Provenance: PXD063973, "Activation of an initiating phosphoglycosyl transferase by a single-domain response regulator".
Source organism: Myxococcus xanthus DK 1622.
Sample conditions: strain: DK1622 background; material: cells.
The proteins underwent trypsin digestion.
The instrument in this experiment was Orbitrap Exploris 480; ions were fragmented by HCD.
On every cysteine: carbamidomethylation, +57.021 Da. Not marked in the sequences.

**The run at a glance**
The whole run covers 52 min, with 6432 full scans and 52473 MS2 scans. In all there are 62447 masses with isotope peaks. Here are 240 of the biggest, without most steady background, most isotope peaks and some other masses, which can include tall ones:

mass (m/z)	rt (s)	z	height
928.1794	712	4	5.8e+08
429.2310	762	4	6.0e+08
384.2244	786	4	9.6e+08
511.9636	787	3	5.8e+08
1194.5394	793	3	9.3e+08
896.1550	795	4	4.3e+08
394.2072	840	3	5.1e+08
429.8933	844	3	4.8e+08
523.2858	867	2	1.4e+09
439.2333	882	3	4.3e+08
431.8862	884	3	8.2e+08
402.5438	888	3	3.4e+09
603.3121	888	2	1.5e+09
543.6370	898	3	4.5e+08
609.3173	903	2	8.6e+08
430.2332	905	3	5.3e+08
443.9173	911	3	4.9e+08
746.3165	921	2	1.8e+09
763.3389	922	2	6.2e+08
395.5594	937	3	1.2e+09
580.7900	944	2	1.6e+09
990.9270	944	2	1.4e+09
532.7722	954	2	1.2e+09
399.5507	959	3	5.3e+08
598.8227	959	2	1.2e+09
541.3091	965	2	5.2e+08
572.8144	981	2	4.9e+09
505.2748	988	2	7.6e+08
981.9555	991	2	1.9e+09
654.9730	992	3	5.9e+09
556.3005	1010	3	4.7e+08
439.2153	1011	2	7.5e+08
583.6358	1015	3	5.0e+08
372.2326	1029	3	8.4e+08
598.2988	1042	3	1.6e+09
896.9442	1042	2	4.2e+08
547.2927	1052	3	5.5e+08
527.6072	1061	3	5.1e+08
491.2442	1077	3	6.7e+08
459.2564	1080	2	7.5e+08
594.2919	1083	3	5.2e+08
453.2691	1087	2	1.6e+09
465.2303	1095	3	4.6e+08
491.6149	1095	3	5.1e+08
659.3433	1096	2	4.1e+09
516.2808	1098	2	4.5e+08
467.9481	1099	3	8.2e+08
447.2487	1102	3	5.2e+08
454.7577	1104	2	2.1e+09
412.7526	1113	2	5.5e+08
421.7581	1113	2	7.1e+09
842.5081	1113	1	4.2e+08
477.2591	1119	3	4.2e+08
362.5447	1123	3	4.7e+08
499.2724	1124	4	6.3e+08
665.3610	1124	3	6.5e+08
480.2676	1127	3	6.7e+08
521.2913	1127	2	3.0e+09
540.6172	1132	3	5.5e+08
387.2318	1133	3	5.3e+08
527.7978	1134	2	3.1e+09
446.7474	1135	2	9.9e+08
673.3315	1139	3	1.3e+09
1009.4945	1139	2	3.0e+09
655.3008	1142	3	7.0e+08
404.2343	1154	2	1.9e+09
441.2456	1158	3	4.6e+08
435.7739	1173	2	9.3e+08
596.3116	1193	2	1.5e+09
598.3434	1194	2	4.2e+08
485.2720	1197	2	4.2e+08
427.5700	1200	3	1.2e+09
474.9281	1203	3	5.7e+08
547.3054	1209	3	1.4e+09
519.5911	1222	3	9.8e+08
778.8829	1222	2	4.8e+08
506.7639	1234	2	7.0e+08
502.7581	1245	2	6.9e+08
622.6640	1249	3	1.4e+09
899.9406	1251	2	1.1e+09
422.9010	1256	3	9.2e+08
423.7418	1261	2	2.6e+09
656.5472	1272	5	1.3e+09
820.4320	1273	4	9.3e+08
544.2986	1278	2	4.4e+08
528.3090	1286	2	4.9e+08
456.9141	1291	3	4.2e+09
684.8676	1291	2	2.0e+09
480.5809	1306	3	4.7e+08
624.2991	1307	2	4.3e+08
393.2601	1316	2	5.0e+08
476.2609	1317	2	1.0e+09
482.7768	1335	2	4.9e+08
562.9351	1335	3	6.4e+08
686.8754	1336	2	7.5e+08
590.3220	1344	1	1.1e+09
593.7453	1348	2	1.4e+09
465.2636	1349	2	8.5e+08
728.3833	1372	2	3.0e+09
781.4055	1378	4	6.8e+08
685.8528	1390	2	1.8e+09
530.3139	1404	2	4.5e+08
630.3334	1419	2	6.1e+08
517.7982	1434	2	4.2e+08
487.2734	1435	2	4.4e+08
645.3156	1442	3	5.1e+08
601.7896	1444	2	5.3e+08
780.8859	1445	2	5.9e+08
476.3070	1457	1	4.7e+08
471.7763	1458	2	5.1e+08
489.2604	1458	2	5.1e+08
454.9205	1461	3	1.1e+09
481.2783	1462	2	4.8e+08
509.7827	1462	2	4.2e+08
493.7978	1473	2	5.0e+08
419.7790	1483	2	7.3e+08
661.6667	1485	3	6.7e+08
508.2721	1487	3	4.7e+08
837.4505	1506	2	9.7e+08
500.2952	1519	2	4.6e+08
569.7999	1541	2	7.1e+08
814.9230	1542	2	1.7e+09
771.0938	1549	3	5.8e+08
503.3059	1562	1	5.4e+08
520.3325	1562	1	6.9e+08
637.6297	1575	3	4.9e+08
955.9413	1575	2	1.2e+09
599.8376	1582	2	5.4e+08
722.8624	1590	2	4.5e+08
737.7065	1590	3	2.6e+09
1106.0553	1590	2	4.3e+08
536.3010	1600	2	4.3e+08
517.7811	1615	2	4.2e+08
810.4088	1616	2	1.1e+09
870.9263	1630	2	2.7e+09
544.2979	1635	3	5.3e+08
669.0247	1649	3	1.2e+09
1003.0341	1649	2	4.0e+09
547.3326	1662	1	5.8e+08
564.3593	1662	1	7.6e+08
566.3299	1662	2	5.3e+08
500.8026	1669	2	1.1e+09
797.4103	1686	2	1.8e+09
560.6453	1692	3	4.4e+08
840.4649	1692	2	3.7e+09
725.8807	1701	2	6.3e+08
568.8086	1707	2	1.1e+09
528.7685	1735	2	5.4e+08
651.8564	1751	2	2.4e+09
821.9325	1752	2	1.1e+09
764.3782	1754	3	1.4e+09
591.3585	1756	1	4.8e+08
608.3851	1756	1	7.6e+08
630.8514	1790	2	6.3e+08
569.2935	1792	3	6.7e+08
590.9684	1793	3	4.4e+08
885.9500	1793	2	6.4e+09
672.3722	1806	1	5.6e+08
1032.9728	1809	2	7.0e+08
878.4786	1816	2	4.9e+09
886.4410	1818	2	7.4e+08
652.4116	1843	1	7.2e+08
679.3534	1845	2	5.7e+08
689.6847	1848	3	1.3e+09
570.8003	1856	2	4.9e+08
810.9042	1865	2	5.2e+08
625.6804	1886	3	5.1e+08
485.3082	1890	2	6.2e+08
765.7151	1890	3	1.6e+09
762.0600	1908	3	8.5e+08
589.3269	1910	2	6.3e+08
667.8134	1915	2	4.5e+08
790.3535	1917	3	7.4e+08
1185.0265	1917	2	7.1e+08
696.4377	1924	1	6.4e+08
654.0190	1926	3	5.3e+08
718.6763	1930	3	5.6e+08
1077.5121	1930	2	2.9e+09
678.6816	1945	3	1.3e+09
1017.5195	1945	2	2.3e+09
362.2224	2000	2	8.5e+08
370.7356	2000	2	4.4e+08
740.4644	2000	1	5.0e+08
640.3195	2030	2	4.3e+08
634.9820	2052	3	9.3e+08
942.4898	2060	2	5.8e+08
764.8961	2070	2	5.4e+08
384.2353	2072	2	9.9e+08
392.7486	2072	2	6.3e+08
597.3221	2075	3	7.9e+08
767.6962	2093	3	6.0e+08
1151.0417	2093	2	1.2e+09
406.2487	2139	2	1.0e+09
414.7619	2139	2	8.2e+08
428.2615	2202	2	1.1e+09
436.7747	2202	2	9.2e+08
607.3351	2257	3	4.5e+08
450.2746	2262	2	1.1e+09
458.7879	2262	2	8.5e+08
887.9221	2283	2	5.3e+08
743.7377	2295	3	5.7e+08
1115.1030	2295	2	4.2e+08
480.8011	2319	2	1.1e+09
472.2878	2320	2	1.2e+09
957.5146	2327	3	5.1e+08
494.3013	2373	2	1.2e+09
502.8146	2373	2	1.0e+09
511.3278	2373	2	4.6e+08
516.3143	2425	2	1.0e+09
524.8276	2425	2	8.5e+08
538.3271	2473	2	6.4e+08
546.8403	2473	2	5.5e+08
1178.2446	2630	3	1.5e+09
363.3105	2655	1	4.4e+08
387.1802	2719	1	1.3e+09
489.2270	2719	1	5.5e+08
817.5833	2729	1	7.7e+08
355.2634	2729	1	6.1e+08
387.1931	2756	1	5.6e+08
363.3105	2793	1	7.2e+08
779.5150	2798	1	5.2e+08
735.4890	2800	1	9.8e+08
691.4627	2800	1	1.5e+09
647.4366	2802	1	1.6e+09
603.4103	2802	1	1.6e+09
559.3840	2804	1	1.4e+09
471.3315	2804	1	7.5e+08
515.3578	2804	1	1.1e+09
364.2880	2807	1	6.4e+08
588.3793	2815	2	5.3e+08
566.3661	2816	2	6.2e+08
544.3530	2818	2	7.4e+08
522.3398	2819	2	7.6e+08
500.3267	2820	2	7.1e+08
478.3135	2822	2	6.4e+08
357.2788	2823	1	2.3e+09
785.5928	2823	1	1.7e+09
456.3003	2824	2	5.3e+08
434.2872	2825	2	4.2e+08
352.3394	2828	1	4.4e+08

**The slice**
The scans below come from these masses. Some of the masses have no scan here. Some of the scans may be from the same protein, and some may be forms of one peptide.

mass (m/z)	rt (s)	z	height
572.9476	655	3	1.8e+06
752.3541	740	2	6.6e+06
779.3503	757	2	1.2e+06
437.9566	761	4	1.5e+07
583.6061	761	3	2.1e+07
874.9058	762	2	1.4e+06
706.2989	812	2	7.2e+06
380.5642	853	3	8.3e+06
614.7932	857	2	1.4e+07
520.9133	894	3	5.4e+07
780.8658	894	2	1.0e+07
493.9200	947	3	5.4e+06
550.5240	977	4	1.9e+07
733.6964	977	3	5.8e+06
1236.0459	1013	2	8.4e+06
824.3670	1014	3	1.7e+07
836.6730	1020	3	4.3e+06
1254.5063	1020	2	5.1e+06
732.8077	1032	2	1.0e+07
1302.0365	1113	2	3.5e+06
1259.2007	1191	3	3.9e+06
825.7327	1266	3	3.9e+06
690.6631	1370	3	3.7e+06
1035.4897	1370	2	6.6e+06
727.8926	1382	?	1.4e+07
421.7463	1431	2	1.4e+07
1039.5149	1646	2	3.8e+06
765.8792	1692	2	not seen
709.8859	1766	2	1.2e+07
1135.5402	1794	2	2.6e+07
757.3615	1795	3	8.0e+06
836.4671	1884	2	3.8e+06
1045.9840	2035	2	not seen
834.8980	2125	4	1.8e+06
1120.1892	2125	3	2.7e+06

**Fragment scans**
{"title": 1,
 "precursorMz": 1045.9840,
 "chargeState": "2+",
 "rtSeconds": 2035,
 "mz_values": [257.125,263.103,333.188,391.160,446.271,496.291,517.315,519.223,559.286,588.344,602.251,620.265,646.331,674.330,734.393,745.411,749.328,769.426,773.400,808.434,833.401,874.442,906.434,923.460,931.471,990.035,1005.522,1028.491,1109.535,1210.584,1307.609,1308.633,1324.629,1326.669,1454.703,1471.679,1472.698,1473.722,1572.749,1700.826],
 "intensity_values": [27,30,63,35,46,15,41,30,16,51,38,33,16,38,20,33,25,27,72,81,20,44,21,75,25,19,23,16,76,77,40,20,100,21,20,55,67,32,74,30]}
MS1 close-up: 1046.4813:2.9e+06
Proposed sequence: DFQQTFNTWDGYAALSAR, firm, 99%
Source protein: Lipoprotein (MXAN_0962, Q1DDQ0)
Assignments:
1324.629 y12+
808.434 y8+
1210.584 y11+
1109.535 y10+
923.460 y9+
1572.749 y14+
333.188 y3+
1471.679 y13+
588.344 y6+
446.271 y4+
517.315 y5+
1307.609 y12-NH3+
602.251 b5-H2O+
391.160 b3+
620.265 b5+
1700.826 y15+
263.103 b2+
519.223 b4+
257.125 internal-QQ
749.328 b6-H2O+
906.434 y9-NH3+
734.393 y7-NH3+

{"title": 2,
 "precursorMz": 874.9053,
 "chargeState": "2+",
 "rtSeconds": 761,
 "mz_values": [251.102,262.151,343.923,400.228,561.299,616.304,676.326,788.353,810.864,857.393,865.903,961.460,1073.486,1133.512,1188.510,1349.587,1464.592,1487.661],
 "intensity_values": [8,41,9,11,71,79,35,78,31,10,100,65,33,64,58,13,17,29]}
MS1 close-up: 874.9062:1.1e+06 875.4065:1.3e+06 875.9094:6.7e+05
Proposed sequence: KRDTDGDGLDDGLESR, firm, 99%
Source protein: Lipoprotein (MXAN_0962, Q1DDQ0)
Assignments:
865.903 parent-H2O++
616.304 b5+
788.353 b7+
561.299 y5+
961.460 y9+
1133.512 y11+
1188.510 b11+
262.151 y2+
676.326 y6+
1073.486 b10+
810.864 y15++
1487.661 b14+
1464.592 y14+
1349.587 y13+
400.228 b3+

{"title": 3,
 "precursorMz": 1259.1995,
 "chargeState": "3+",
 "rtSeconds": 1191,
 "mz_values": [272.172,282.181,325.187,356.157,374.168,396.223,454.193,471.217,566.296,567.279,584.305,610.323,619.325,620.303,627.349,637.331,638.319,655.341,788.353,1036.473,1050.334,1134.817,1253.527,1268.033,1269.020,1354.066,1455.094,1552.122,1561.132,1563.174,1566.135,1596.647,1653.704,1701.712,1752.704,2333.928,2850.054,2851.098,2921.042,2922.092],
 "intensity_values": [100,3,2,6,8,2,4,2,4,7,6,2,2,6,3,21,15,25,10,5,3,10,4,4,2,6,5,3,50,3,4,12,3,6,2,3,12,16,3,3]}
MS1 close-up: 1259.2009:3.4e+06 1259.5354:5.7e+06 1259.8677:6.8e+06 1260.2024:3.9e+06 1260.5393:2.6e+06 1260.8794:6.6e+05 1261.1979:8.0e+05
Proposed sequence: TGTNPLAPDSDGDTCSDGDEDVNRNGIVDGNETDPR, good, 90%
Source protein: Lipoprotein (MXAN_0962, Q1DDQ0)
Assignments:
272.172 y2+
1561.132 y29++
655.341 b7+
637.331 b7-H2O+
638.319 b7-NH3+
1596.647 y30++
788.353 y7+
374.168 b4+
567.279 b6-NH3+
1701.712 y32++
1354.066 y25++
584.305 b6+
356.157 b4-H2O+
1455.094 y27++
1036.473 y19++
1253.527 parent-NH3+++
454.193 b5-NH3+
1268.033 y23++
566.296 b6-H2O+
282.181 internal-PLA
1552.122 y29-H2O++
627.349 a7+
1752.704 b34++
396.223 internal-NPLA
471.217 b5+
325.187 internal-NPL

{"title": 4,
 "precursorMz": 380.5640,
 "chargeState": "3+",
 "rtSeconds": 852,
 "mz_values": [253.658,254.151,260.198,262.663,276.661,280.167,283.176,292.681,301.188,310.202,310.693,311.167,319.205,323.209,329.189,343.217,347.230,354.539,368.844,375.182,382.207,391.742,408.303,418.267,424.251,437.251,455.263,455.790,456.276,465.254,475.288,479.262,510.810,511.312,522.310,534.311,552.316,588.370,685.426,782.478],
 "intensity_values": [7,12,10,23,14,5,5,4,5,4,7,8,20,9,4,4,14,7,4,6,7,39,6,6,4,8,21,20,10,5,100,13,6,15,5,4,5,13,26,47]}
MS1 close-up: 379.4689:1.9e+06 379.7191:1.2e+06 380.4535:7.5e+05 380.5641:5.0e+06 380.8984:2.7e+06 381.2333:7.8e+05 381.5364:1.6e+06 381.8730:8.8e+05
Proposed sequence: TQKPPIGASLK, firm, 99%
Source protein: Lipoprotein (MXAN_0962, Q1DDQ0)
Assignments:
475.288 y5+
782.478 y8+
391.742 y8++
685.426 y7+
455.263 b4+
455.790 y9++
511.312 y10-NH3++
276.661 b5++
347.230 y3+
588.370 y6+
260.198 y2+
323.209 internal-KPP
437.251 b4-H2O+
510.810 y10-H2O++
418.267 y4+
552.316 b5+
343.217 y7++

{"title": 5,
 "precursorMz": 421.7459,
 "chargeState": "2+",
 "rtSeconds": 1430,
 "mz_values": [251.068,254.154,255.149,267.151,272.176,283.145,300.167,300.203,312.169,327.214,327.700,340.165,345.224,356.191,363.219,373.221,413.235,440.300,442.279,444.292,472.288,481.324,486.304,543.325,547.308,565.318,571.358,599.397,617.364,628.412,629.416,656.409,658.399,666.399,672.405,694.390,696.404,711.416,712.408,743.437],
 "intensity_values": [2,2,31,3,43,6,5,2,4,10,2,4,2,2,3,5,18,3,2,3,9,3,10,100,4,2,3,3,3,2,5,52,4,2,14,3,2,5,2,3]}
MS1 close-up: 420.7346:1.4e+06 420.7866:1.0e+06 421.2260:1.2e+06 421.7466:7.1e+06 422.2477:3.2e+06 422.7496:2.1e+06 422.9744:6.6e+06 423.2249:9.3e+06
Proposed sequence: none found

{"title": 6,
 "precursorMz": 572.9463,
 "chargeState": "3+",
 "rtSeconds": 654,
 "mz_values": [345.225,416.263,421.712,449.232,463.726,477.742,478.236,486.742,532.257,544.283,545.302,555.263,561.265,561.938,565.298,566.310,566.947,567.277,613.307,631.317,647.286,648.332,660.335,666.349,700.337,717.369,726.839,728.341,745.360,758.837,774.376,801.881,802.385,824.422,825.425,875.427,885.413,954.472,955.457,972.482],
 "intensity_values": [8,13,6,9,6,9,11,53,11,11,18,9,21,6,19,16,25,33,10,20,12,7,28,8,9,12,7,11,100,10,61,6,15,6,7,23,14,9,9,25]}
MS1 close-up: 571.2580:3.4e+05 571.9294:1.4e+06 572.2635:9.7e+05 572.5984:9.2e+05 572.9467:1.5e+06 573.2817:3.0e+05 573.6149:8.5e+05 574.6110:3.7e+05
Proposed sequence: GRVGSSSNPTNDEAGIR, firm, 99%
Source protein: Lipoprotein (MXAN_0962, Q1DDQ0)
Assignments:
745.360 b8+
774.376 y7+
486.742 y9++
567.277 parent-NH3+++
660.335 y6+
972.482 y9+
566.947 parent-H2O+++
875.427 y8+
631.317 b7+
545.302 y5+
416.263 y4+
717.369 a8+
544.283 b6+
478.236 y9-NH3++
728.341 b8-NH3+
613.307 b7-H2O+
477.742 y9-H2O++
955.457 y9-NH3+
954.472 y9-H2O+
345.225 y3+
463.726 b10-NH3++
421.712 b9++
Further peaks fit a co-eluting peptide: RM[+15.9949]EVDQDSATPTYGK (3+, m/z 571.93): b4+ 532.257, y5+ 565.298, b5+ 647.286, y6+ 666.349, y8+ 824.422

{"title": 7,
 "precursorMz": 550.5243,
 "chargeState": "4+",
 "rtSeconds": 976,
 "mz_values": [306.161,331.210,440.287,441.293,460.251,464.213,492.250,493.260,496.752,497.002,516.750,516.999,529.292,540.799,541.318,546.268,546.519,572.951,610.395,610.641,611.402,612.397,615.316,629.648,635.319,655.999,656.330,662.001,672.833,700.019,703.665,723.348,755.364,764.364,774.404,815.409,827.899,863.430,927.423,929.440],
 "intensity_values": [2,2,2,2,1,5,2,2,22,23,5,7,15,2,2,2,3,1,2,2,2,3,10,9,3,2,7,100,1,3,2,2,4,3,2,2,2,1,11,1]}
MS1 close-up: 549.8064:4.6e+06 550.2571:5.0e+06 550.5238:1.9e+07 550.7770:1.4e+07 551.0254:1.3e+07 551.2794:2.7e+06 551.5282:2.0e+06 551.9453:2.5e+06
Proposed sequence: TNPGLRDTDGDGIRDGVEVGR, firm, 99%
Source protein: Lipoprotein (MXAN_0962, Q1DDQ0)
Assignments:
662.001 y19+++
497.002 y19++++ isotope
496.752 y19++++
529.292 y10++
615.316 y12++
629.648 y18+++
700.019 y20+++
546.519 parent-NH3++++ isotope
331.210 y3+
546.268 parent-NH3++++
610.641 y17+++
541.318 y5-H2O+
723.348 y14++
460.251 y4+
672.833 y13++
572.951 y16+++

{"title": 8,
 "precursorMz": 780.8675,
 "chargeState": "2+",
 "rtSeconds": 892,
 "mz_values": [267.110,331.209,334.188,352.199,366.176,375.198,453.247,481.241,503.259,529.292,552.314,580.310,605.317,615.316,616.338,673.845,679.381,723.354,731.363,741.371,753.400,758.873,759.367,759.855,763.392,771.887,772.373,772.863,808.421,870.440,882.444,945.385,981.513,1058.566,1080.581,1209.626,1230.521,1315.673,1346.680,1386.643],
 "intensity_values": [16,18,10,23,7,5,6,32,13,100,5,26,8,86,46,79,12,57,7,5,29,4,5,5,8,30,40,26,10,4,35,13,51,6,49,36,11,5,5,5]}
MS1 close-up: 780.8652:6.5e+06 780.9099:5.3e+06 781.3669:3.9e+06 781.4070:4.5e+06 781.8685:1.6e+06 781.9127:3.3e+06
Against scan 7, this peptide measures about 638.35 Da lighter. The peaks in common include scan 7's y3+, y10++, y12++ and y14++.
Proposed sequence: DTDGDGIRDGVEVGR, good, 90%
Source protein: Lipoprotein (MXAN_0962, Q1DDQ0)
Assignments:
529.292 y10++
615.316 y12++
723.354 y14++
616.338 y6+
331.209 y3+
945.385 b9+
1230.521 b12+
731.363 y7+
870.440 y8-NH3+
Further peaks fit a co-eluting peptide: LTHEVVEHLQEAR (2+, m/z 780.91): b3+ 352.199, y3+ 375.198, b4+ 481.241, y4+ 503.259, b5+ 580.310, b6+ 679.381, y6+ 753.400, b7+ 808.421, y7+ 882.444, y8+ 981.513, b9+ 1058.566, y9+ 1080.581, y10+ 1209.626, y11+ 1346.680

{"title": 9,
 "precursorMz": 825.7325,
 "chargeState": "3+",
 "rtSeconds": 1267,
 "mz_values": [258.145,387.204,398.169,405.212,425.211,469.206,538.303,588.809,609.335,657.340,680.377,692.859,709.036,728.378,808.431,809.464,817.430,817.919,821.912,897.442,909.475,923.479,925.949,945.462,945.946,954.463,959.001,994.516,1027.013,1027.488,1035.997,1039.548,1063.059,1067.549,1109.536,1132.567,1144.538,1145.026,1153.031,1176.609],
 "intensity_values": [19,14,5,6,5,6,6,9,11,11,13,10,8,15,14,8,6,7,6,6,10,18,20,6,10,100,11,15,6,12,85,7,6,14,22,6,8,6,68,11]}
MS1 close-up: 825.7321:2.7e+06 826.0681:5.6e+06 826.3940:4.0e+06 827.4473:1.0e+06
Proposed sequence: AVSFYGGCRPQNAGTTQAALSYR, firm, 99%
Source protein: Lipoprotein (MXAN_0962, Q1DDQ0)
Assignments:
954.463 y18++
1035.997 y19++
1153.031 y21++
1109.536 y20++
925.949 y17++
258.145 b3+
1067.549 y10+
387.204 b4-H2O+
808.431 y7+
680.377 y6+
1027.488 y19-NH3++
609.335 y5+
945.946 y18-NH3++
909.475 y8+
1144.538 y21-NH3++
897.442 y16++
817.430 y15++
945.462 y18-H2O++
405.212 b4+
538.303 y4+
425.211 y3+
398.169 internal-SFY

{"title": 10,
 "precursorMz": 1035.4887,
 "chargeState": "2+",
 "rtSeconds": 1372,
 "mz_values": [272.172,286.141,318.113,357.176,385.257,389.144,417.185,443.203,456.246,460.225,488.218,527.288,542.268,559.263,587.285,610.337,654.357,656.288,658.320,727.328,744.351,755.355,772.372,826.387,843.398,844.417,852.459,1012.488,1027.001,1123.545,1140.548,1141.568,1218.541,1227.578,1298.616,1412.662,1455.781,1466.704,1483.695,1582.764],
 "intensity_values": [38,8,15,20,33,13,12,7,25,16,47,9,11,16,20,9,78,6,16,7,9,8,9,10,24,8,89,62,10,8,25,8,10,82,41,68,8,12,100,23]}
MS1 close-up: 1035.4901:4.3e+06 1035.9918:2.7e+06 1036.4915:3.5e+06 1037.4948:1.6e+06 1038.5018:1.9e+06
Proposed sequence: VAMDAVANASQCPTPGDLPR, firm, 99%
Source protein: Lipoprotein (MXAN_0962, Q1DDQ0)
Assignments:
1483.695 y14+
852.459 y8+
1227.578 y11+
654.357 y6+
1412.662 y13+
1012.488 y9+
488.218 b5+
1298.616 y12+
272.172 y2+
385.257 y3+
1140.548 y10+
843.398 b9+
1582.764 y15+
587.285 b6+
357.176 internal-DAVA
460.225 a5+
658.320 b7+
318.113 internal-AMD
417.185 b4+
772.372 b8+
286.141 internal-DAV

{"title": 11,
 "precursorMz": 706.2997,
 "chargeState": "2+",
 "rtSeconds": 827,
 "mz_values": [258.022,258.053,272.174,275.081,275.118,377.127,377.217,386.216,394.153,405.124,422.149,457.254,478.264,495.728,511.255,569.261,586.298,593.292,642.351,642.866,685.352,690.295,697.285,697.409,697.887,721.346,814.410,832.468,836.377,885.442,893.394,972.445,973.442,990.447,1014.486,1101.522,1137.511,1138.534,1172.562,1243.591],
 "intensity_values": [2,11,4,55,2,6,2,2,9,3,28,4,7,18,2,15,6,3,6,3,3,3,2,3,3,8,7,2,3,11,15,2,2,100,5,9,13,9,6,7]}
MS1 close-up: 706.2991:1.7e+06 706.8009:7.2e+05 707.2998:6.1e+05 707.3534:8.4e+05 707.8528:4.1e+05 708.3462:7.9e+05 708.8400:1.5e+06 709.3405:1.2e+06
Proposed sequence: CNFPGDQDTTTR, firm, 99%
Source protein: Lipoprotein (MXAN_0962, Q1DDQ0)
Assignments:
990.447 y9+
275.081 b2+
422.149 b3+
495.728 y9++
893.394 y8+
569.261 y10++
1137.511 y10+
258.053 b2-NH3+
394.153 a3+
721.346 y6+
478.264 y4+
405.124 b3-NH3+
593.292 y5+
836.377 y7+
973.442 y9-H2O+ isotope
377.217 y3+
697.285 parent-H2O++
972.445 y9-H2O+

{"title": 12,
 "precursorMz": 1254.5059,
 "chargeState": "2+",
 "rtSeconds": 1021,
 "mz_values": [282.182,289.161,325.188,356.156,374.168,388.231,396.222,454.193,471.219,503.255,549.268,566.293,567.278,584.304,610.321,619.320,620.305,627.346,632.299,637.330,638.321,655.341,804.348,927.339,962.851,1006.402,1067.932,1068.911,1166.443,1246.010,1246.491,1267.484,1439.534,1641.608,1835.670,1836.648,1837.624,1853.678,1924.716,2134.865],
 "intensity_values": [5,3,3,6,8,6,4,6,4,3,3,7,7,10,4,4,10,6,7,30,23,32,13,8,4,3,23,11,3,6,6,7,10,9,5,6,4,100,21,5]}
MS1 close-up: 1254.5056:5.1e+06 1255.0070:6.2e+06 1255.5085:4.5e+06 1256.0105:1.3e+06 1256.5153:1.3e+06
Relative to scan 3, this peptide measures about 1267.58 Da lighter. Recurring here: that scan's b4+, b5+, b6+ and b7+. Moved by the same mass, divided by the ion's charge: scan 3's y29++ to 927.339 (y17++ here), y30++ to 962.851 (y18++ here), y32++ to 1067.932 (y20++ here).
Proposed sequence: TGTNPLAPDSDGDTCSDGDEDVNR, firm, 99%
Source protein: Lipoprotein (MXAN_0962, Q1DDQ0)
Assignments:
1853.678 y17+
655.341 b7+
637.330 b7-H2O+
638.321 b7-NH3+
1067.932 y20++
1924.716 y18+
804.348 y7+
584.304 b6+
1439.534 y13+
1641.608 y15+
927.339 y17++
374.168 b4+
1267.484 y11+
567.278 b6-NH3+
632.299 y5+
566.293 b6-H2O+
388.231 y3+
627.346 a7+
454.193 b5-NH3+
356.156 b4-H2O+
1836.648 y17-NH3+
1246.010 parent-NH3++
282.182 internal-PLA
2134.865 y20+
1835.670 y17-H2O+
471.219 b5+
396.222 internal-NPLA
962.851 y18++
1006.402 y9+
1166.443 y10+
503.255 y4+
289.161 y2+
325.188 internal-NPL

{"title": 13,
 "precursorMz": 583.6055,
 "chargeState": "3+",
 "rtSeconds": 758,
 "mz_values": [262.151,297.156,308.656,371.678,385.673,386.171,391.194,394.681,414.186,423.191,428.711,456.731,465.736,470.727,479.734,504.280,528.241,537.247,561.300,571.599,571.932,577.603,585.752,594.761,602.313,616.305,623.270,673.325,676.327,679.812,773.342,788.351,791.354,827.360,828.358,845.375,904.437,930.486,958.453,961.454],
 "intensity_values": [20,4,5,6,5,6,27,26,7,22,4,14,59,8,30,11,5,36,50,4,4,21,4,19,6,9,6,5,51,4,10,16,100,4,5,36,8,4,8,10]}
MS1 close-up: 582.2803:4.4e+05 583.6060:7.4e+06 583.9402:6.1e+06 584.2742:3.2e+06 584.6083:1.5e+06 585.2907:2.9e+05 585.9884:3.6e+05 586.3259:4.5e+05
Same neutral mass as scan 2, in a different charge state and at about the same time. Shared peaks include that scan's b5+, b7+, y2+, y5+, y6+ and y9+.
Proposed sequence: KRDTDGDGLDDGLESR, firm, 99%
Source protein: Lipoprotein (MXAN_0962, Q1DDQ0)
Assignments:
791.354 y7+
676.327 y6+
561.300 y5+
845.375 b8+
537.247 b10++
479.734 b9++
391.194 y3+
394.681 b7++
423.191 b8++
577.603 parent-H2O+++
262.151 y2+
594.761 b11++
788.351 b7+
504.280 y4+
961.454 y9+
773.342 y7-H2O+
616.305 b5+
958.453 b9+
470.727 b9-H2O++
904.437 y8+
414.186 b8-H2O++
623.270 b12++
386.171 b7-NH3++
673.325 b6+
308.656 b5++
528.241 b10-H2O++
385.673 b7-H2O++
679.812 b13++
585.752 b11-H2O++
827.360 b8-H2O+

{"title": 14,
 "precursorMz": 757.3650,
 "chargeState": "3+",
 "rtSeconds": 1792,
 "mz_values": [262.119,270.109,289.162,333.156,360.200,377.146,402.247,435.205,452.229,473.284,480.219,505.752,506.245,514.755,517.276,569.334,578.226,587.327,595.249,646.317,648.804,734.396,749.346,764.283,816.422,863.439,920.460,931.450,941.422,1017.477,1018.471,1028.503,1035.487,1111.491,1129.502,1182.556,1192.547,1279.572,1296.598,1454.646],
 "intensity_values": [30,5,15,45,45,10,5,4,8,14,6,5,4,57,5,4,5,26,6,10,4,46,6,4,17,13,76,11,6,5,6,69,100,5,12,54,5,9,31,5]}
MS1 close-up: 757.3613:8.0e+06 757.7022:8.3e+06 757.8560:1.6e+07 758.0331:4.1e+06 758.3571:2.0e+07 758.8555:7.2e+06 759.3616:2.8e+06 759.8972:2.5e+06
Proposed sequence: TSPVLADTDGDGIPDGLEDLNR, good, 90%
Source protein: Lipoprotein (MXAN_0962, Q1DDQ0)
Assignments:
1028.503 y9+
514.755 y9++
1296.598 y12-NH3+
816.422 y7+
289.162 y2+
1129.502 b12+
931.450 y8+
646.317 y5+
402.247 y3+
1111.491 b12-H2O+
517.276 y4+
505.752 y9-H2O++
270.109 internal-PDG
569.334 b6+
506.245 y9-NH3++
648.804 y12-NH3++
Further peaks fit a co-eluting peptide: AFNFDGEFNIANR (2+, m/z 757.86): b3+ 333.156, y3+ 360.200, y4+ 473.284, y5+ 587.327, b5+ 595.249, y6+ 734.396, y7+ 863.439, y8+ 920.460, y9+ 1035.487, y10+ 1182.556

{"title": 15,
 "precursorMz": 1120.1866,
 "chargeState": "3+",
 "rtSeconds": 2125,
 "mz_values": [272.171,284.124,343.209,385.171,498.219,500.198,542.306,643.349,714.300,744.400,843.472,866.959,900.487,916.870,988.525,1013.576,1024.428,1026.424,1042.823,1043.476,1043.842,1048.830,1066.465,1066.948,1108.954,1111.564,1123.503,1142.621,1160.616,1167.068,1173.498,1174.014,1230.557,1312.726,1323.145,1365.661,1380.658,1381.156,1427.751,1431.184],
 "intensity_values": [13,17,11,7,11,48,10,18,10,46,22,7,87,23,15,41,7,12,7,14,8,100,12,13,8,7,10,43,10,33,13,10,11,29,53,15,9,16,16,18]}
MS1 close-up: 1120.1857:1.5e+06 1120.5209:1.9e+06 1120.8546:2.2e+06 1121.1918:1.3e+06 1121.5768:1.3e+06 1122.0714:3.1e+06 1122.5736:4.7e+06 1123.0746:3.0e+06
Proposed sequence: VDPGETDPTNPDTDGDGLLDGLELGVTTAQAPR with a sodium ion in place of a proton (+21.982 Da); the site is not settled, good, 90%
Source protein: Lipoprotein (MXAN_0962, Q1DDQ0)
Assignments:
1048.830 y31+++
900.487 y9+
1323.145 y26++
500.198 internal-PGETD
744.400 y7+
1142.621 y11+
1013.576 y10+
1167.068 y23++
1312.726 y13+
843.472 y8+
643.349 y6+
1431.184 y28++
284.124 internal-PGE
1427.751 y14+
1381.156 y27++ isotope
272.171 y2+
1026.424 b10+
498.219 b5+
343.209 y3+
1123.503 b11+
714.300 b7+
542.306 y5+
1380.658 y27++
385.171 internal-PGET

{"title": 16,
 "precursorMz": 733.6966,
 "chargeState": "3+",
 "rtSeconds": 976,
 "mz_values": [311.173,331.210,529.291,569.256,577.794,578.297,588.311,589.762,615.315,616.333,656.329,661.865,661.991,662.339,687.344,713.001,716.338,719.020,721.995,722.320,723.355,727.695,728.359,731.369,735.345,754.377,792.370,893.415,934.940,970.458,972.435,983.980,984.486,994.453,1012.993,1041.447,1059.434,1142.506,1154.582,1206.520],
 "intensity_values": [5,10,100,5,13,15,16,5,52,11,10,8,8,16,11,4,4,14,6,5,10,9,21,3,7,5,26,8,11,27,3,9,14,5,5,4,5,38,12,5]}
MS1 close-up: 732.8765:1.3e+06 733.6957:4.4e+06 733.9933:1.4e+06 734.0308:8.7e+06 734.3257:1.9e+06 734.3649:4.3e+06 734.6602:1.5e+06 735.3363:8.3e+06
Same neutral mass as scan 7, at another charge and at about the same time. The peaks in common include scan 7's y3+, y10++, y12++ and y14++.
Proposed sequence: TNPGLRDTDGDGIRDGVEVGR, good, 90%
Source protein: Lipoprotein (MXAN_0962, Q1DDQ0)
Assignments:
529.291 y10++
615.315 y12++
1142.506 b11+
970.458 b9+
792.370 b15++
578.297 y11-NH3++
984.486 b19++
577.794 y11-H2O++
1154.582 y11-H2O+
616.333 y6+
934.940 b18++
331.210 y3+
723.355 y14++
983.980 y19-NH3++
727.695 parent-H2O+++
754.377 b7+
1012.993 b20++
311.173 b6-H2O++
731.369 y7+
Further peaks fit a co-eluting peptide: LYQEHGEDSFTTGM[+15.9949]GGEAVR (3+, m/z 733.99): y6+ 588.311, y7+ 735.345, y9+ 893.415, b9+ 1059.434

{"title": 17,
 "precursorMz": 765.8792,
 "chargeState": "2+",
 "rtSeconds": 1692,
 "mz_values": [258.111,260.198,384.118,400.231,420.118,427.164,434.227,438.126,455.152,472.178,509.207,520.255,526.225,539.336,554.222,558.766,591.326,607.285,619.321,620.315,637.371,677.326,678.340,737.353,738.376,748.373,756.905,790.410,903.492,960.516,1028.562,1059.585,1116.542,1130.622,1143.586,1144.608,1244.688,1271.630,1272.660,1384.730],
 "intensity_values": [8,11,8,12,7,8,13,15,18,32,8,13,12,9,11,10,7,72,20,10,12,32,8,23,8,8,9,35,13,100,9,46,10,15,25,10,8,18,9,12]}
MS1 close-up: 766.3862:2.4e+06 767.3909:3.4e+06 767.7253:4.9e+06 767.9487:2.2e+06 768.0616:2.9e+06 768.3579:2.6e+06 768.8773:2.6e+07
Proposed sequence: DGNNAVGIIGWDATK, firm, 99%
Source protein: Lipoprotein (MXAN_0962, Q1DDQ0)
Assignments:
960.516 y9+
1059.585 y10+
790.410 y7+
677.326 y6+
472.178 b5+
455.152 b5-NH3+
1130.622 y11+
903.492 y8+
434.227 y4+
554.222 b6-NH3+
384.118 b4-NH3+

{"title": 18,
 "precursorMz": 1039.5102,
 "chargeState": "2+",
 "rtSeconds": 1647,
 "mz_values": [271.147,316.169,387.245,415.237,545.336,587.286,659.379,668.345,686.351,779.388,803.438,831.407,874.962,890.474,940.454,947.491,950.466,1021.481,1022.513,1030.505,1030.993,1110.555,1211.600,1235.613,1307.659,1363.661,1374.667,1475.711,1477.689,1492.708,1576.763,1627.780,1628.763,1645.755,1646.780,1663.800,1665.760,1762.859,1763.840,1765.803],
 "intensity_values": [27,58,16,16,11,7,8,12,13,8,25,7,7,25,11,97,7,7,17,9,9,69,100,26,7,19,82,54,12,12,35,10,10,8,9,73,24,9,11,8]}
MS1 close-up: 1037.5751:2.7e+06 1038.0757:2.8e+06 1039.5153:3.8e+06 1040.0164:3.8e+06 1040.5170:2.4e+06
Proposed sequence: LAMVSTTYTYGSGSNSGLLR, firm, 99%
Source protein: Lipoprotein (MXAN_0962, Q1DDQ0)
Assignments:
1211.600 y12+
947.491 y10+
1374.667 y13+
1663.800 y16+
1110.555 y11+
316.169 b3+
1475.711 y14+
1576.763 y15+
803.438 y8+
890.474 y9+
415.237 b4+
387.245 a4+
686.351 b7-H2O+
545.336 y5+
1646.780 y16-NH3+
1030.505 parent-H2O++
1030.993 parent-NH3++
1762.859 y17+
659.379 y6+
950.466 b9-H2O+

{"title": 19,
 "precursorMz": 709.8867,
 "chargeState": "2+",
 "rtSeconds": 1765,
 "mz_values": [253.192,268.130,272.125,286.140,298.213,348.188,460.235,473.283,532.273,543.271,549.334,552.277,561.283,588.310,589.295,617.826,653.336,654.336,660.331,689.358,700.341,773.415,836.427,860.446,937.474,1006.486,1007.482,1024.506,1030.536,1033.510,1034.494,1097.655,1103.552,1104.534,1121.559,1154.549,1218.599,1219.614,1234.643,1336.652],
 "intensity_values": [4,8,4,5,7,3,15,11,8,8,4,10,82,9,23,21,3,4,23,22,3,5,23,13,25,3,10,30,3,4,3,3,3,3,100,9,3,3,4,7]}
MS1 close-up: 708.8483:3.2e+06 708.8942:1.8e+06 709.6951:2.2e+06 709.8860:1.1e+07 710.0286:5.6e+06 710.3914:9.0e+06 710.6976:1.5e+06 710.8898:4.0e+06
Proposed sequence: LALPSTFTDANLR, firm, 99%
Source protein: Lipoprotein (MXAN_0962, Q1DDQ0)
Assignments:
1121.559 y10+
561.283 y10++
1024.506 y9+
937.474 y8+
836.427 y7+
689.358 y6+
617.826 y11++
460.235 y8-H2O++
473.283 y4+
552.277 y10-H2O++
1007.482 y9-NH3+
588.310 y5+
268.130 internal-PST-H2O
298.213 b3+
286.140 internal-PST
1234.643 y11+
1103.552 y10-H2O+
1104.534 y10-NH3+
1006.486 y9-H2O+
Further peaks fit a co-eluting peptide: GVDLEVHAGEFISIAGPSGSGK (3+, m/z 709.69): b3+ 272.125, y4+ 348.188, y6+ 532.273, y7+ 589.295, y8+ 660.331, y9+ 773.415, y10+ 860.446, b11+ 1154.549

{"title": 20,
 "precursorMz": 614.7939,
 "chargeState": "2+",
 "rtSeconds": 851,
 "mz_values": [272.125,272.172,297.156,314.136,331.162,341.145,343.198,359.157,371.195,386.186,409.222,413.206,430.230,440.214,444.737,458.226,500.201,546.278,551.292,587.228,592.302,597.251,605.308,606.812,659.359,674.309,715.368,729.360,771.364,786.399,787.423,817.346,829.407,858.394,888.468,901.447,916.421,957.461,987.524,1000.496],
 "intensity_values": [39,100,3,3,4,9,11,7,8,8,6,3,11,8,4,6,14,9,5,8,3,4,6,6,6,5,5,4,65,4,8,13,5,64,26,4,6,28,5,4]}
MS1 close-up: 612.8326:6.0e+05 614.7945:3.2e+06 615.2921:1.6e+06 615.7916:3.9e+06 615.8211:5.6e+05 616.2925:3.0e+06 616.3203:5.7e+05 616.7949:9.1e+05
Proposed sequence: N[+0.9840]GVVSPGETDPR, good, 85%
Source protein: Lipoprotein (MXAN_0962, Q1DDQ0)
Assignments:
272.172 y2+
771.364 y7+
858.394 y8+
272.125 b3+
957.461 y9+
500.201 internal-PGETD
343.198 a4+
430.230 a5+
371.195 b4+
440.214 b5-H2O+
386.186 y7++
458.226 b5+
674.309 y6+
597.251 internal-PGETDP
314.136 internal-TDP

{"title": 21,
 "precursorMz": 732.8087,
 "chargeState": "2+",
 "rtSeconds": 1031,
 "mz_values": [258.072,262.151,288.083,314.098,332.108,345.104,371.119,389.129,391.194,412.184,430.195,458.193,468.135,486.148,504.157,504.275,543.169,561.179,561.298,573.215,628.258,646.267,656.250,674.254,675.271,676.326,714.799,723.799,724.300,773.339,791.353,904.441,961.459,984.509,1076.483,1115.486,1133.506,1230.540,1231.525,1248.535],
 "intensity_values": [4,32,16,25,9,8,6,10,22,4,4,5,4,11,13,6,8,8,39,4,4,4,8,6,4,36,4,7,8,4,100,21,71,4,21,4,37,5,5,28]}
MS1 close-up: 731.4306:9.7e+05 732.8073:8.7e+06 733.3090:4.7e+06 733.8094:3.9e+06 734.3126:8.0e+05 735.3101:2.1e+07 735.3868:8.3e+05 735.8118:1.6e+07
Against scan 13, this peptide measures about 284.19 Da lighter. Shared peaks include scan 13's y2+, y3+, y4+, y5+, y6+, y7+, y8+ and y9+. Moved by the same mass: scan 13's b5+ to 332.108 (b3+ here), b6+ to 389.129 (b4+ here), b7+ to 504.157 (b5+ here), b8+ to 561.179 (b6+ here).
Proposed sequence: DTDGDGLDDGLESR, firm, 99%
Source protein: Lipoprotein (MXAN_0962, Q1DDQ0)
Assignments:
791.353 y7+
961.459 y9+
561.298 y5+
1133.506 y11+
676.326 y6+
262.151 y2+
1248.535 y12+
314.098 b3-H2O+
391.194 y3+
1076.483 y10+
904.441 y8+
288.083 internal-DGD
504.157 b5+
486.148 b5-H2O+
389.129 b4+
332.108 b3+
543.169 b6-H2O+
656.250 b7-H2O+
724.300 parent-NH3++
345.104 internal-DGDG
561.179 b6+
723.799 parent-H2O++
371.119 b4-H2O+
504.275 y4+
1115.486 y11-H2O+
773.339 y7-H2O+

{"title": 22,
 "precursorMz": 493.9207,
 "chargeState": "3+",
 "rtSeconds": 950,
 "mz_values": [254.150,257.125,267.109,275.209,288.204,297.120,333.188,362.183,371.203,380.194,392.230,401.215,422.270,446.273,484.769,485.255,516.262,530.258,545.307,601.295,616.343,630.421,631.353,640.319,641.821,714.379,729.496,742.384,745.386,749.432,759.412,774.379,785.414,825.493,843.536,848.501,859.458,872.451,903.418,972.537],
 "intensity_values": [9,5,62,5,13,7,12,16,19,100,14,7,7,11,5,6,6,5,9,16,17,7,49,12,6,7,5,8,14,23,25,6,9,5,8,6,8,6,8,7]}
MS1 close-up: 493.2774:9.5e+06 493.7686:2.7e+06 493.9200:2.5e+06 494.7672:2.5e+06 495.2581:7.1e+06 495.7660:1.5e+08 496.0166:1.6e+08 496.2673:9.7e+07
Proposed sequence: TVTFKEENGADLR, good, 90%
Source protein: Lipoprotein (MXAN_0962, Q1DDQ0)
Assignments:
288.204 y2+
640.319 y11++
903.418 y8+
516.262 y9++
774.379 y7+
530.258 b10-H2O++

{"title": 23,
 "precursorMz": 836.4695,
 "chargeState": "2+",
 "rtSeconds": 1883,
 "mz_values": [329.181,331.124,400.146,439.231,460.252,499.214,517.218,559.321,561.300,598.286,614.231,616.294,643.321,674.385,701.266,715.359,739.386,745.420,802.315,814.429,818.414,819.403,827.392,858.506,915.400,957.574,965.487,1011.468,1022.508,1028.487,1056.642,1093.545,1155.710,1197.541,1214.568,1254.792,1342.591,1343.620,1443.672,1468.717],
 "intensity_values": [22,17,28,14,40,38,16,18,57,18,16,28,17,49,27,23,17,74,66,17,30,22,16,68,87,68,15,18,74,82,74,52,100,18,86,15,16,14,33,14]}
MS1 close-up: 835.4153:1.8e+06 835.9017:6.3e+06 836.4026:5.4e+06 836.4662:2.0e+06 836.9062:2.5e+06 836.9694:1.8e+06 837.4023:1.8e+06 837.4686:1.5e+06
Proposed sequence: SDQSVVVVLAITPTSR, firm, 99%
Source protein: Lipoprotein (MXAN_0962, Q1DDQ0)
Assignments:
1155.710 y11+
1056.642 y10+
745.420 y7+
858.506 y8+
957.574 y9+
561.300 y5+
674.385 y6+
460.252 y4+
499.214 b5-H2O+
616.294 b6+
400.146 b4-H2O+
715.359 b7+
598.286 b6-H2O+
814.429 b8+
331.124 b3+
Further peaks fit a co-eluting peptide: GEYDLAGFCVGVVER (2+, m/z 835.90): y5+ 559.321, y7+ 818.414, y8+ 965.487, y9+ 1022.508, y10+ 1093.545

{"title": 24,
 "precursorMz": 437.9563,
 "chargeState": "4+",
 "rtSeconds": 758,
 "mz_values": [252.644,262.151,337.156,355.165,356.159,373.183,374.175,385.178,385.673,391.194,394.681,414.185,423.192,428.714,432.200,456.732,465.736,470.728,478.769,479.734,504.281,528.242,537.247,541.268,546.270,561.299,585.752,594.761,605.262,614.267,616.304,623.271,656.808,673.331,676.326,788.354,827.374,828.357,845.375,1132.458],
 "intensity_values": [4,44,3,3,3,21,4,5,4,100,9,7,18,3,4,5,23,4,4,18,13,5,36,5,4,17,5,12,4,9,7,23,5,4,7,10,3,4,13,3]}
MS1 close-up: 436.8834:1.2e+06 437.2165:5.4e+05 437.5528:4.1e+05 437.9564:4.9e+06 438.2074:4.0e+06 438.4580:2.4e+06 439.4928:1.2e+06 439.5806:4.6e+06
Same neutral mass as scan 2, in a different charge state and at about the same time. The peaks in common include that scan's b5+, b7+, y2+, y5+ and y6+.
Proposed sequence: KRDTDGDGLDDGLESR, firm, 99%
Source protein: Lipoprotein (MXAN_0962, Q1DDQ0)
Assignments:
391.194 y3+
262.151 y2+
537.247 b10++
623.271 b12++
373.183 y3-H2O+
423.192 b8++
479.734 b9++
561.299 y5+
845.375 b8+
504.281 y4+
594.761 b11++
788.354 b7+
614.267 b12-H2O++
394.681 b7++
676.326 y6+
414.185 b8-H2O++
616.304 b5+
528.242 b10-H2O++
585.752 b11-H2O++
385.673 b7-H2O++
470.728 b9-H2O++
828.357 b8-NH3+
252.644 y4++
673.331 b6+

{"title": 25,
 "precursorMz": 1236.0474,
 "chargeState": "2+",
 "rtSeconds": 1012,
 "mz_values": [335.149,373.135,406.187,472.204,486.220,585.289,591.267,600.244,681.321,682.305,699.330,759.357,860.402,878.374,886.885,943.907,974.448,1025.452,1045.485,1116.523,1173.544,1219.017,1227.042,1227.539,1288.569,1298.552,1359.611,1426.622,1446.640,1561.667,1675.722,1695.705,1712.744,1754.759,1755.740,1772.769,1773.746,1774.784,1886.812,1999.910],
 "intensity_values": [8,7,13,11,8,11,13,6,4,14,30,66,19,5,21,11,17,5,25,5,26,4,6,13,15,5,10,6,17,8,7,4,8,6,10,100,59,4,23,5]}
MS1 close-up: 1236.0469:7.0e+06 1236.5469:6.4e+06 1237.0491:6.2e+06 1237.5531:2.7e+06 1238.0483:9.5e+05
Proposed sequence: VDAGELNPNDSADGAANTPAGQACR, firm, 99%
Source protein: Lipoprotein (MXAN_0962, Q1DDQ0)
Assignments:
1772.769 y18+
759.357 y7+
699.330 b7+
1173.544 y12+
1045.485 y10+
1886.812 y19+
886.885 y18++
860.402 y8+
974.448 y9+
1446.640 y15+
1288.569 y13+
682.305 b7-NH3+
406.187 y3+
1227.539 parent-NH3++
591.267 y5+
585.289 b6+
943.907 y19++
472.204 b5+
1359.611 y14+
1755.740 y18-NH3+
1561.667 y16+
1712.744 b18+
335.149 y2+
373.135 internal-DAGE
1675.722 y17+
1227.042 parent-H2O++
1754.759 y18-H2O+
1298.552 b13+
878.374 y18-NH3++
1025.452 b10+
1116.523 y11+
1695.705 b18-NH3+
681.321 b7-H2O+

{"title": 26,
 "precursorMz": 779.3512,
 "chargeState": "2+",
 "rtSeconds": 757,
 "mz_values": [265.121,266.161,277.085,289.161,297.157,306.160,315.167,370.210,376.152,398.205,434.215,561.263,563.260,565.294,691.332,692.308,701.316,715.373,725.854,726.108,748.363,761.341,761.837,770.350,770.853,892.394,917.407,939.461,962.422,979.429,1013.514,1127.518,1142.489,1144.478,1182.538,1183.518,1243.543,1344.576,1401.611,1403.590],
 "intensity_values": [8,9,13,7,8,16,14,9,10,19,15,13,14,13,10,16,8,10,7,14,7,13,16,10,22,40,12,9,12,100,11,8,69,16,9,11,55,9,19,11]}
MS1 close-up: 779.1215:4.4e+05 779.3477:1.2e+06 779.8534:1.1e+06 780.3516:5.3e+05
Proposed sequence: GVGTTYSNSQEQMR, firm, 99%
Source protein: Tat (Twin-arginine translocation) pathway signal sequence domain protein (MXAN_1003, Q1DDK9)
Assignments:
979.429 y8+
1142.489 y9+
1243.543 y10+
892.394 y7+
770.853 parent-NH3++
398.205 b5-H2O+
1401.611 y12+
692.308 y12-H2O++
306.160 y2+
434.215 y3+
315.167 b4+
563.260 y4+
561.263 b6-H2O+
691.332 y5+
770.350 parent-H2O++
1344.576 y11+
701.316 y12++
297.157 b4-H2O+
265.121 internal-TY

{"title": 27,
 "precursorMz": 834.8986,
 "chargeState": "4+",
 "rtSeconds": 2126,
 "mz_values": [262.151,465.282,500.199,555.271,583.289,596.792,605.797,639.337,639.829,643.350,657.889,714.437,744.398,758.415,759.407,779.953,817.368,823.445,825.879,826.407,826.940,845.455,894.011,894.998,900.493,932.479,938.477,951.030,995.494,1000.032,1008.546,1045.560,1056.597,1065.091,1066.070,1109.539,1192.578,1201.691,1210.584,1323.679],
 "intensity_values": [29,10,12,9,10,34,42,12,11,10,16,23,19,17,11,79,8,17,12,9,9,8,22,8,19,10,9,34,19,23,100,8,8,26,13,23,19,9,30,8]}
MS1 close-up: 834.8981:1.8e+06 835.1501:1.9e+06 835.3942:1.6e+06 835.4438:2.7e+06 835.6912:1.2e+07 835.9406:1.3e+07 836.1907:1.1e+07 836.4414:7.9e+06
Against scan 15, the neutral mass is about 21.97 Da lighter. The peaks in common include that scan's y6+, y7+ and y9+.
Proposed sequence: VDPGETDPTNPDTDGDGLLDGLELGVTTAQAPR, tentative, 60%
Source protein: Lipoprotein (MXAN_0962, Q1DDQ0), if the peptide is right
Assignments:
900.493 y9+
744.398 y7+
643.350 y6+

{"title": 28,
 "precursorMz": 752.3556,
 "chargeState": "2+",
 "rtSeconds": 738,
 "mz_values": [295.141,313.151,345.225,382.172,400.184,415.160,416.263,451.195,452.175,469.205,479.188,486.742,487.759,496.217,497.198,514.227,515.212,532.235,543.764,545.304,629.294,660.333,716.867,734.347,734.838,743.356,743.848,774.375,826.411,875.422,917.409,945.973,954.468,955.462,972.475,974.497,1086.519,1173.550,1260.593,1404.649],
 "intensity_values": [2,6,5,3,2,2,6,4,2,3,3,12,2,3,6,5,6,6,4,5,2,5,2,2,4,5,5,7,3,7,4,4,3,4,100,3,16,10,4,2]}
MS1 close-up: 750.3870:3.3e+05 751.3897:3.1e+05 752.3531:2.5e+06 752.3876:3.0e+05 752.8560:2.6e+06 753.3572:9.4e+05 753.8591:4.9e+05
Compared with scan 6, the neutral mass is about 213.12 Da lighter. Shared peaks include scan 6's y3+, y4+, y5+, y6+, y7+, y8+, y9+ and y9++. Shifted by that mass: scan 6's b8+ to 532.235 (b6+ here).
Proposed sequence: VGSSSNPTNDEAGIR, firm, 99%
Source protein: Lipoprotein (MXAN_0962, Q1DDQ0)
Assignments:
972.475 y9+
1086.519 y10+
486.742 y9++
1173.550 y11+
774.375 y7+
875.422 y8+
532.235 b6+
515.212 b6-NH3+
416.263 y4+
313.151 b4-H2O+
660.333 y6+
545.304 y5+
514.227 b6-H2O+
743.356 parent-H2O++
743.848 parent-NH3++
345.225 y3+
1260.593 y12+
543.764 y10++
954.468 y9-H2O+
400.184 b5-H2O+
1404.649 y14+
629.294 b7+

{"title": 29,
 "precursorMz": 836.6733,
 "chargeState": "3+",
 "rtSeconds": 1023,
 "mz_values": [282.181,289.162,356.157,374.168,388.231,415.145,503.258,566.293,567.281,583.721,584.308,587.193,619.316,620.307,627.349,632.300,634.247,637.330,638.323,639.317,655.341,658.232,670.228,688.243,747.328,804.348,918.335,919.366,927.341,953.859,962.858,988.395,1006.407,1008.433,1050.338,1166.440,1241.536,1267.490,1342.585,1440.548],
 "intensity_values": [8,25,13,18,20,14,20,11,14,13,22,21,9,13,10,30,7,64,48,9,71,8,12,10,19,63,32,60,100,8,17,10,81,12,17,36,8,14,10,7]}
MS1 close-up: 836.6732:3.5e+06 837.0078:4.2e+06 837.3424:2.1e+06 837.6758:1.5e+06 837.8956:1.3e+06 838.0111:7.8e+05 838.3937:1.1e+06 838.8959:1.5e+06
Same neutral mass as scan 12, at another charge and at about the same time. Recurring here: that scan's y4+, y5+, y7+, y9+, y10+, y11+, y17++ and y18++.
Proposed sequence: TGTNPLAPDSDGDTCSDGDEDVNR, firm, 99%
Source protein: Lipoprotein (MXAN_0962, Q1DDQ0)
Assignments:
927.341 y17++
1006.407 y9+
655.341 b7+
637.330 b7-H2O+
804.348 y7+
1166.440 y10+
918.335 y17-H2O++
632.300 y5+
289.162 y2+
584.308 b6+
587.193 internal-PDSDGD
388.231 y3+
503.258 y4+
747.328 y6+
374.168 b4+
962.858 y18++
415.145 internal-PDSD
1267.490 y11+
567.281 b6-NH3+
356.157 b4-H2O+
583.721 y10++
566.293 b6-H2O+
627.349 a7+
1342.585 b14+
988.395 y9-H2O+
1241.536 b13+
953.859 y18-H2O++
282.181 internal-PLA
634.247 y11++

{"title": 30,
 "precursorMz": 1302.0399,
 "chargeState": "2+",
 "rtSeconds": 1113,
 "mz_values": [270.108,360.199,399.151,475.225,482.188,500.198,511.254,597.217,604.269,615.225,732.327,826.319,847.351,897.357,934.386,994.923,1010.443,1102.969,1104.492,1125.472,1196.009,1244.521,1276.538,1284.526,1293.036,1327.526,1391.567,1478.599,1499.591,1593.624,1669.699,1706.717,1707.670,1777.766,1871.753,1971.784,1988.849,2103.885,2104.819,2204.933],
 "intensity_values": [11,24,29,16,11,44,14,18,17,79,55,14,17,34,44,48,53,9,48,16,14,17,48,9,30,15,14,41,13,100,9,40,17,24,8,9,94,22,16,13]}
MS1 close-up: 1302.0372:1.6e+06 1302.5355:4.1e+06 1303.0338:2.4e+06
Proposed sequence: DPGETDPNAIDSDGDGLSDGAEDANR, firm, 99%
Source protein: Lipoprotein (MXAN_0962, Q1DDQ0)
Assignments:
1593.624 y16+
1988.849 y20+
615.225 b6+
732.327 y7+
1010.443 b10+
1104.492 y11+
1276.538 y13+
994.923 y20++
934.386 y9+
500.198 b5+
1478.599 y15+
1706.717 y17+
897.357 b9+
1293.036 parent-H2O++
399.151 b4+
1777.766 y18+
360.199 y3+
2103.885 y21+
597.217 b6-H2O+
1244.521 y25++
847.351 y8+
604.269 y5+
475.225 y4+
1125.472 b11+
1327.526 b13+
1391.567 y14+
826.319 b8+
1196.009 y24++
511.254 internal-PNAID
2204.933 y22+
1499.591 b15+
482.188 b5-H2O+
270.108 b3+
1669.699 b17+
1102.969 y22++
1871.753 b19+

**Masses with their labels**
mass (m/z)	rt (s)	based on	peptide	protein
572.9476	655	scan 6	GRVGSSSNPTNDEAGIR	Lipoprotein (Q1DDQ0)
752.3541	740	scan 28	VGSSSNPTNDEAGIR	Lipoprotein (Q1DDQ0)
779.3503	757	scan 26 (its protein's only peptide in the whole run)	GVGTTYSNSQEQMR	Tat (Twin-arginine translocation) pathway signal sequence domain protein (Q1DDK9) (rests on one peptide)
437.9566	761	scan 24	KRDTDGDGLDDGLESR	Lipoprotein (Q1DDQ0)
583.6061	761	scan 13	KRDTDGDGLDDGLESR	Lipoprotein (Q1DDQ0)
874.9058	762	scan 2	KRDTDGDGLDDGLESR	Lipoprotein (Q1DDQ0)
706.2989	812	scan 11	CNFPGDQDTTTR	Lipoprotein (Q1DDQ0)
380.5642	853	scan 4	TQKPPIGASLK	Lipoprotein (Q1DDQ0)
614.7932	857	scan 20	N[+0.9840]GVVSPGETDPR	Lipoprotein (Q1DDQ0)
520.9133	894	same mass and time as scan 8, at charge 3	DTDGDGIRDGVEVGR	Lipoprotein (Q1DDQ0)
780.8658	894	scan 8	DTDGDGIRDGVEVGR	Lipoprotein (Q1DDQ0)
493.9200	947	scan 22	TVTFKEENGADLR	Lipoprotein (Q1DDQ0)
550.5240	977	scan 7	TNPGLRDTDGDGIRDGVEVGR	Lipoprotein (Q1DDQ0)
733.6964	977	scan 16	TNPGLRDTDGDGIRDGVEVGR	Lipoprotein (Q1DDQ0)
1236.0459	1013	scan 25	VDAGELNPNDSADGAANTPAGQACR	Lipoprotein (Q1DDQ0)
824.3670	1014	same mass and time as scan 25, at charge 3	VDAGELNPNDSADGAANTPAGQACR	Lipoprotein (Q1DDQ0)
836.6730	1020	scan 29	TGTNPLAPDSDGDTCSDGDEDVNR	Lipoprotein (Q1DDQ0)
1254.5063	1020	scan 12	TGTNPLAPDSDGDTCSDGDEDVNR	Lipoprotein (Q1DDQ0)
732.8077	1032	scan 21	DTDGDGLDDGLESR	Lipoprotein (Q1DDQ0)
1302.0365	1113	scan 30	DPGETDPNAIDSDGDGLSDGAEDANR	Lipoprotein (Q1DDQ0)
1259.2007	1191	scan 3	TGTNPLAPDSDGDTCSDGDEDVNRNGIVDGNETDPR	Lipoprotein (Q1DDQ0)
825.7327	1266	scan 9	AVSFYGGCRPQNAGTTQAALSYR	Lipoprotein (Q1DDQ0)
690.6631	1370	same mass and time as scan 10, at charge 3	VAMDAVANASQCPTPGDLPR	Lipoprotein (Q1DDQ0)
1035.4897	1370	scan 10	VAMDAVANASQCPTPGDLPR	Lipoprotein (Q1DDQ0)
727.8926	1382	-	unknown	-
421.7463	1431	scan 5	unknown	-
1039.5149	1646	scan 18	LAMVSTTYTYGSGSNSGLLR	Lipoprotein (Q1DDQ0)
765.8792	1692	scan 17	DGNNAVGIIGWDATK	Lipoprotein (Q1DDQ0)
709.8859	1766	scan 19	LALPSTFTDANLR	Lipoprotein (Q1DDQ0)
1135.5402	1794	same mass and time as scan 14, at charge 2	TSPVLADTDGDGIPDGLEDLNR	Lipoprotein (Q1DDQ0)
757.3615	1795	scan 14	TSPVLADTDGDGIPDGLEDLNR	Lipoprotein (Q1DDQ0)
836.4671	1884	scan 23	SDQSVVVVLAITPTSR	Lipoprotein (Q1DDQ0)
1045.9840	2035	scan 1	DFQQTFNTWDGYAALSAR	Lipoprotein (Q1DDQ0)
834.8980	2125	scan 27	VDPGETDPTNPDTDGDGLLDGLELGVTTAQAPR (uncertain)	Lipoprotein (Q1DDQ0), if the peptide is right
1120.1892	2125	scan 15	VDPGETDPTNPDTDGDGLLDGLELGVTTAQAPR + a sodium ion in place of a proton (+21.982 Da) (site open)	Lipoprotein (Q1DDQ0)

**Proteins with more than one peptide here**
- Scans 1, 2, 3, 4, 6, 7, 8, 9, 10, 11, 12, 13, 14, 15, 16, 17, 18, 19, 20, 21, 22, 23, 24, 25, 28, 29 and 30: 23 peptides of Lipoprotein (MXAN_0962, Q1DDQ0). These scans cover residues 105-125, 133-166, 171-260, 348-380, 420-444, 450-475, 479-493, 503-519, 529-546, 594-609, 688-707, 903-933 and 947-969 of its 1130 residues. Scan 27 may belong here too.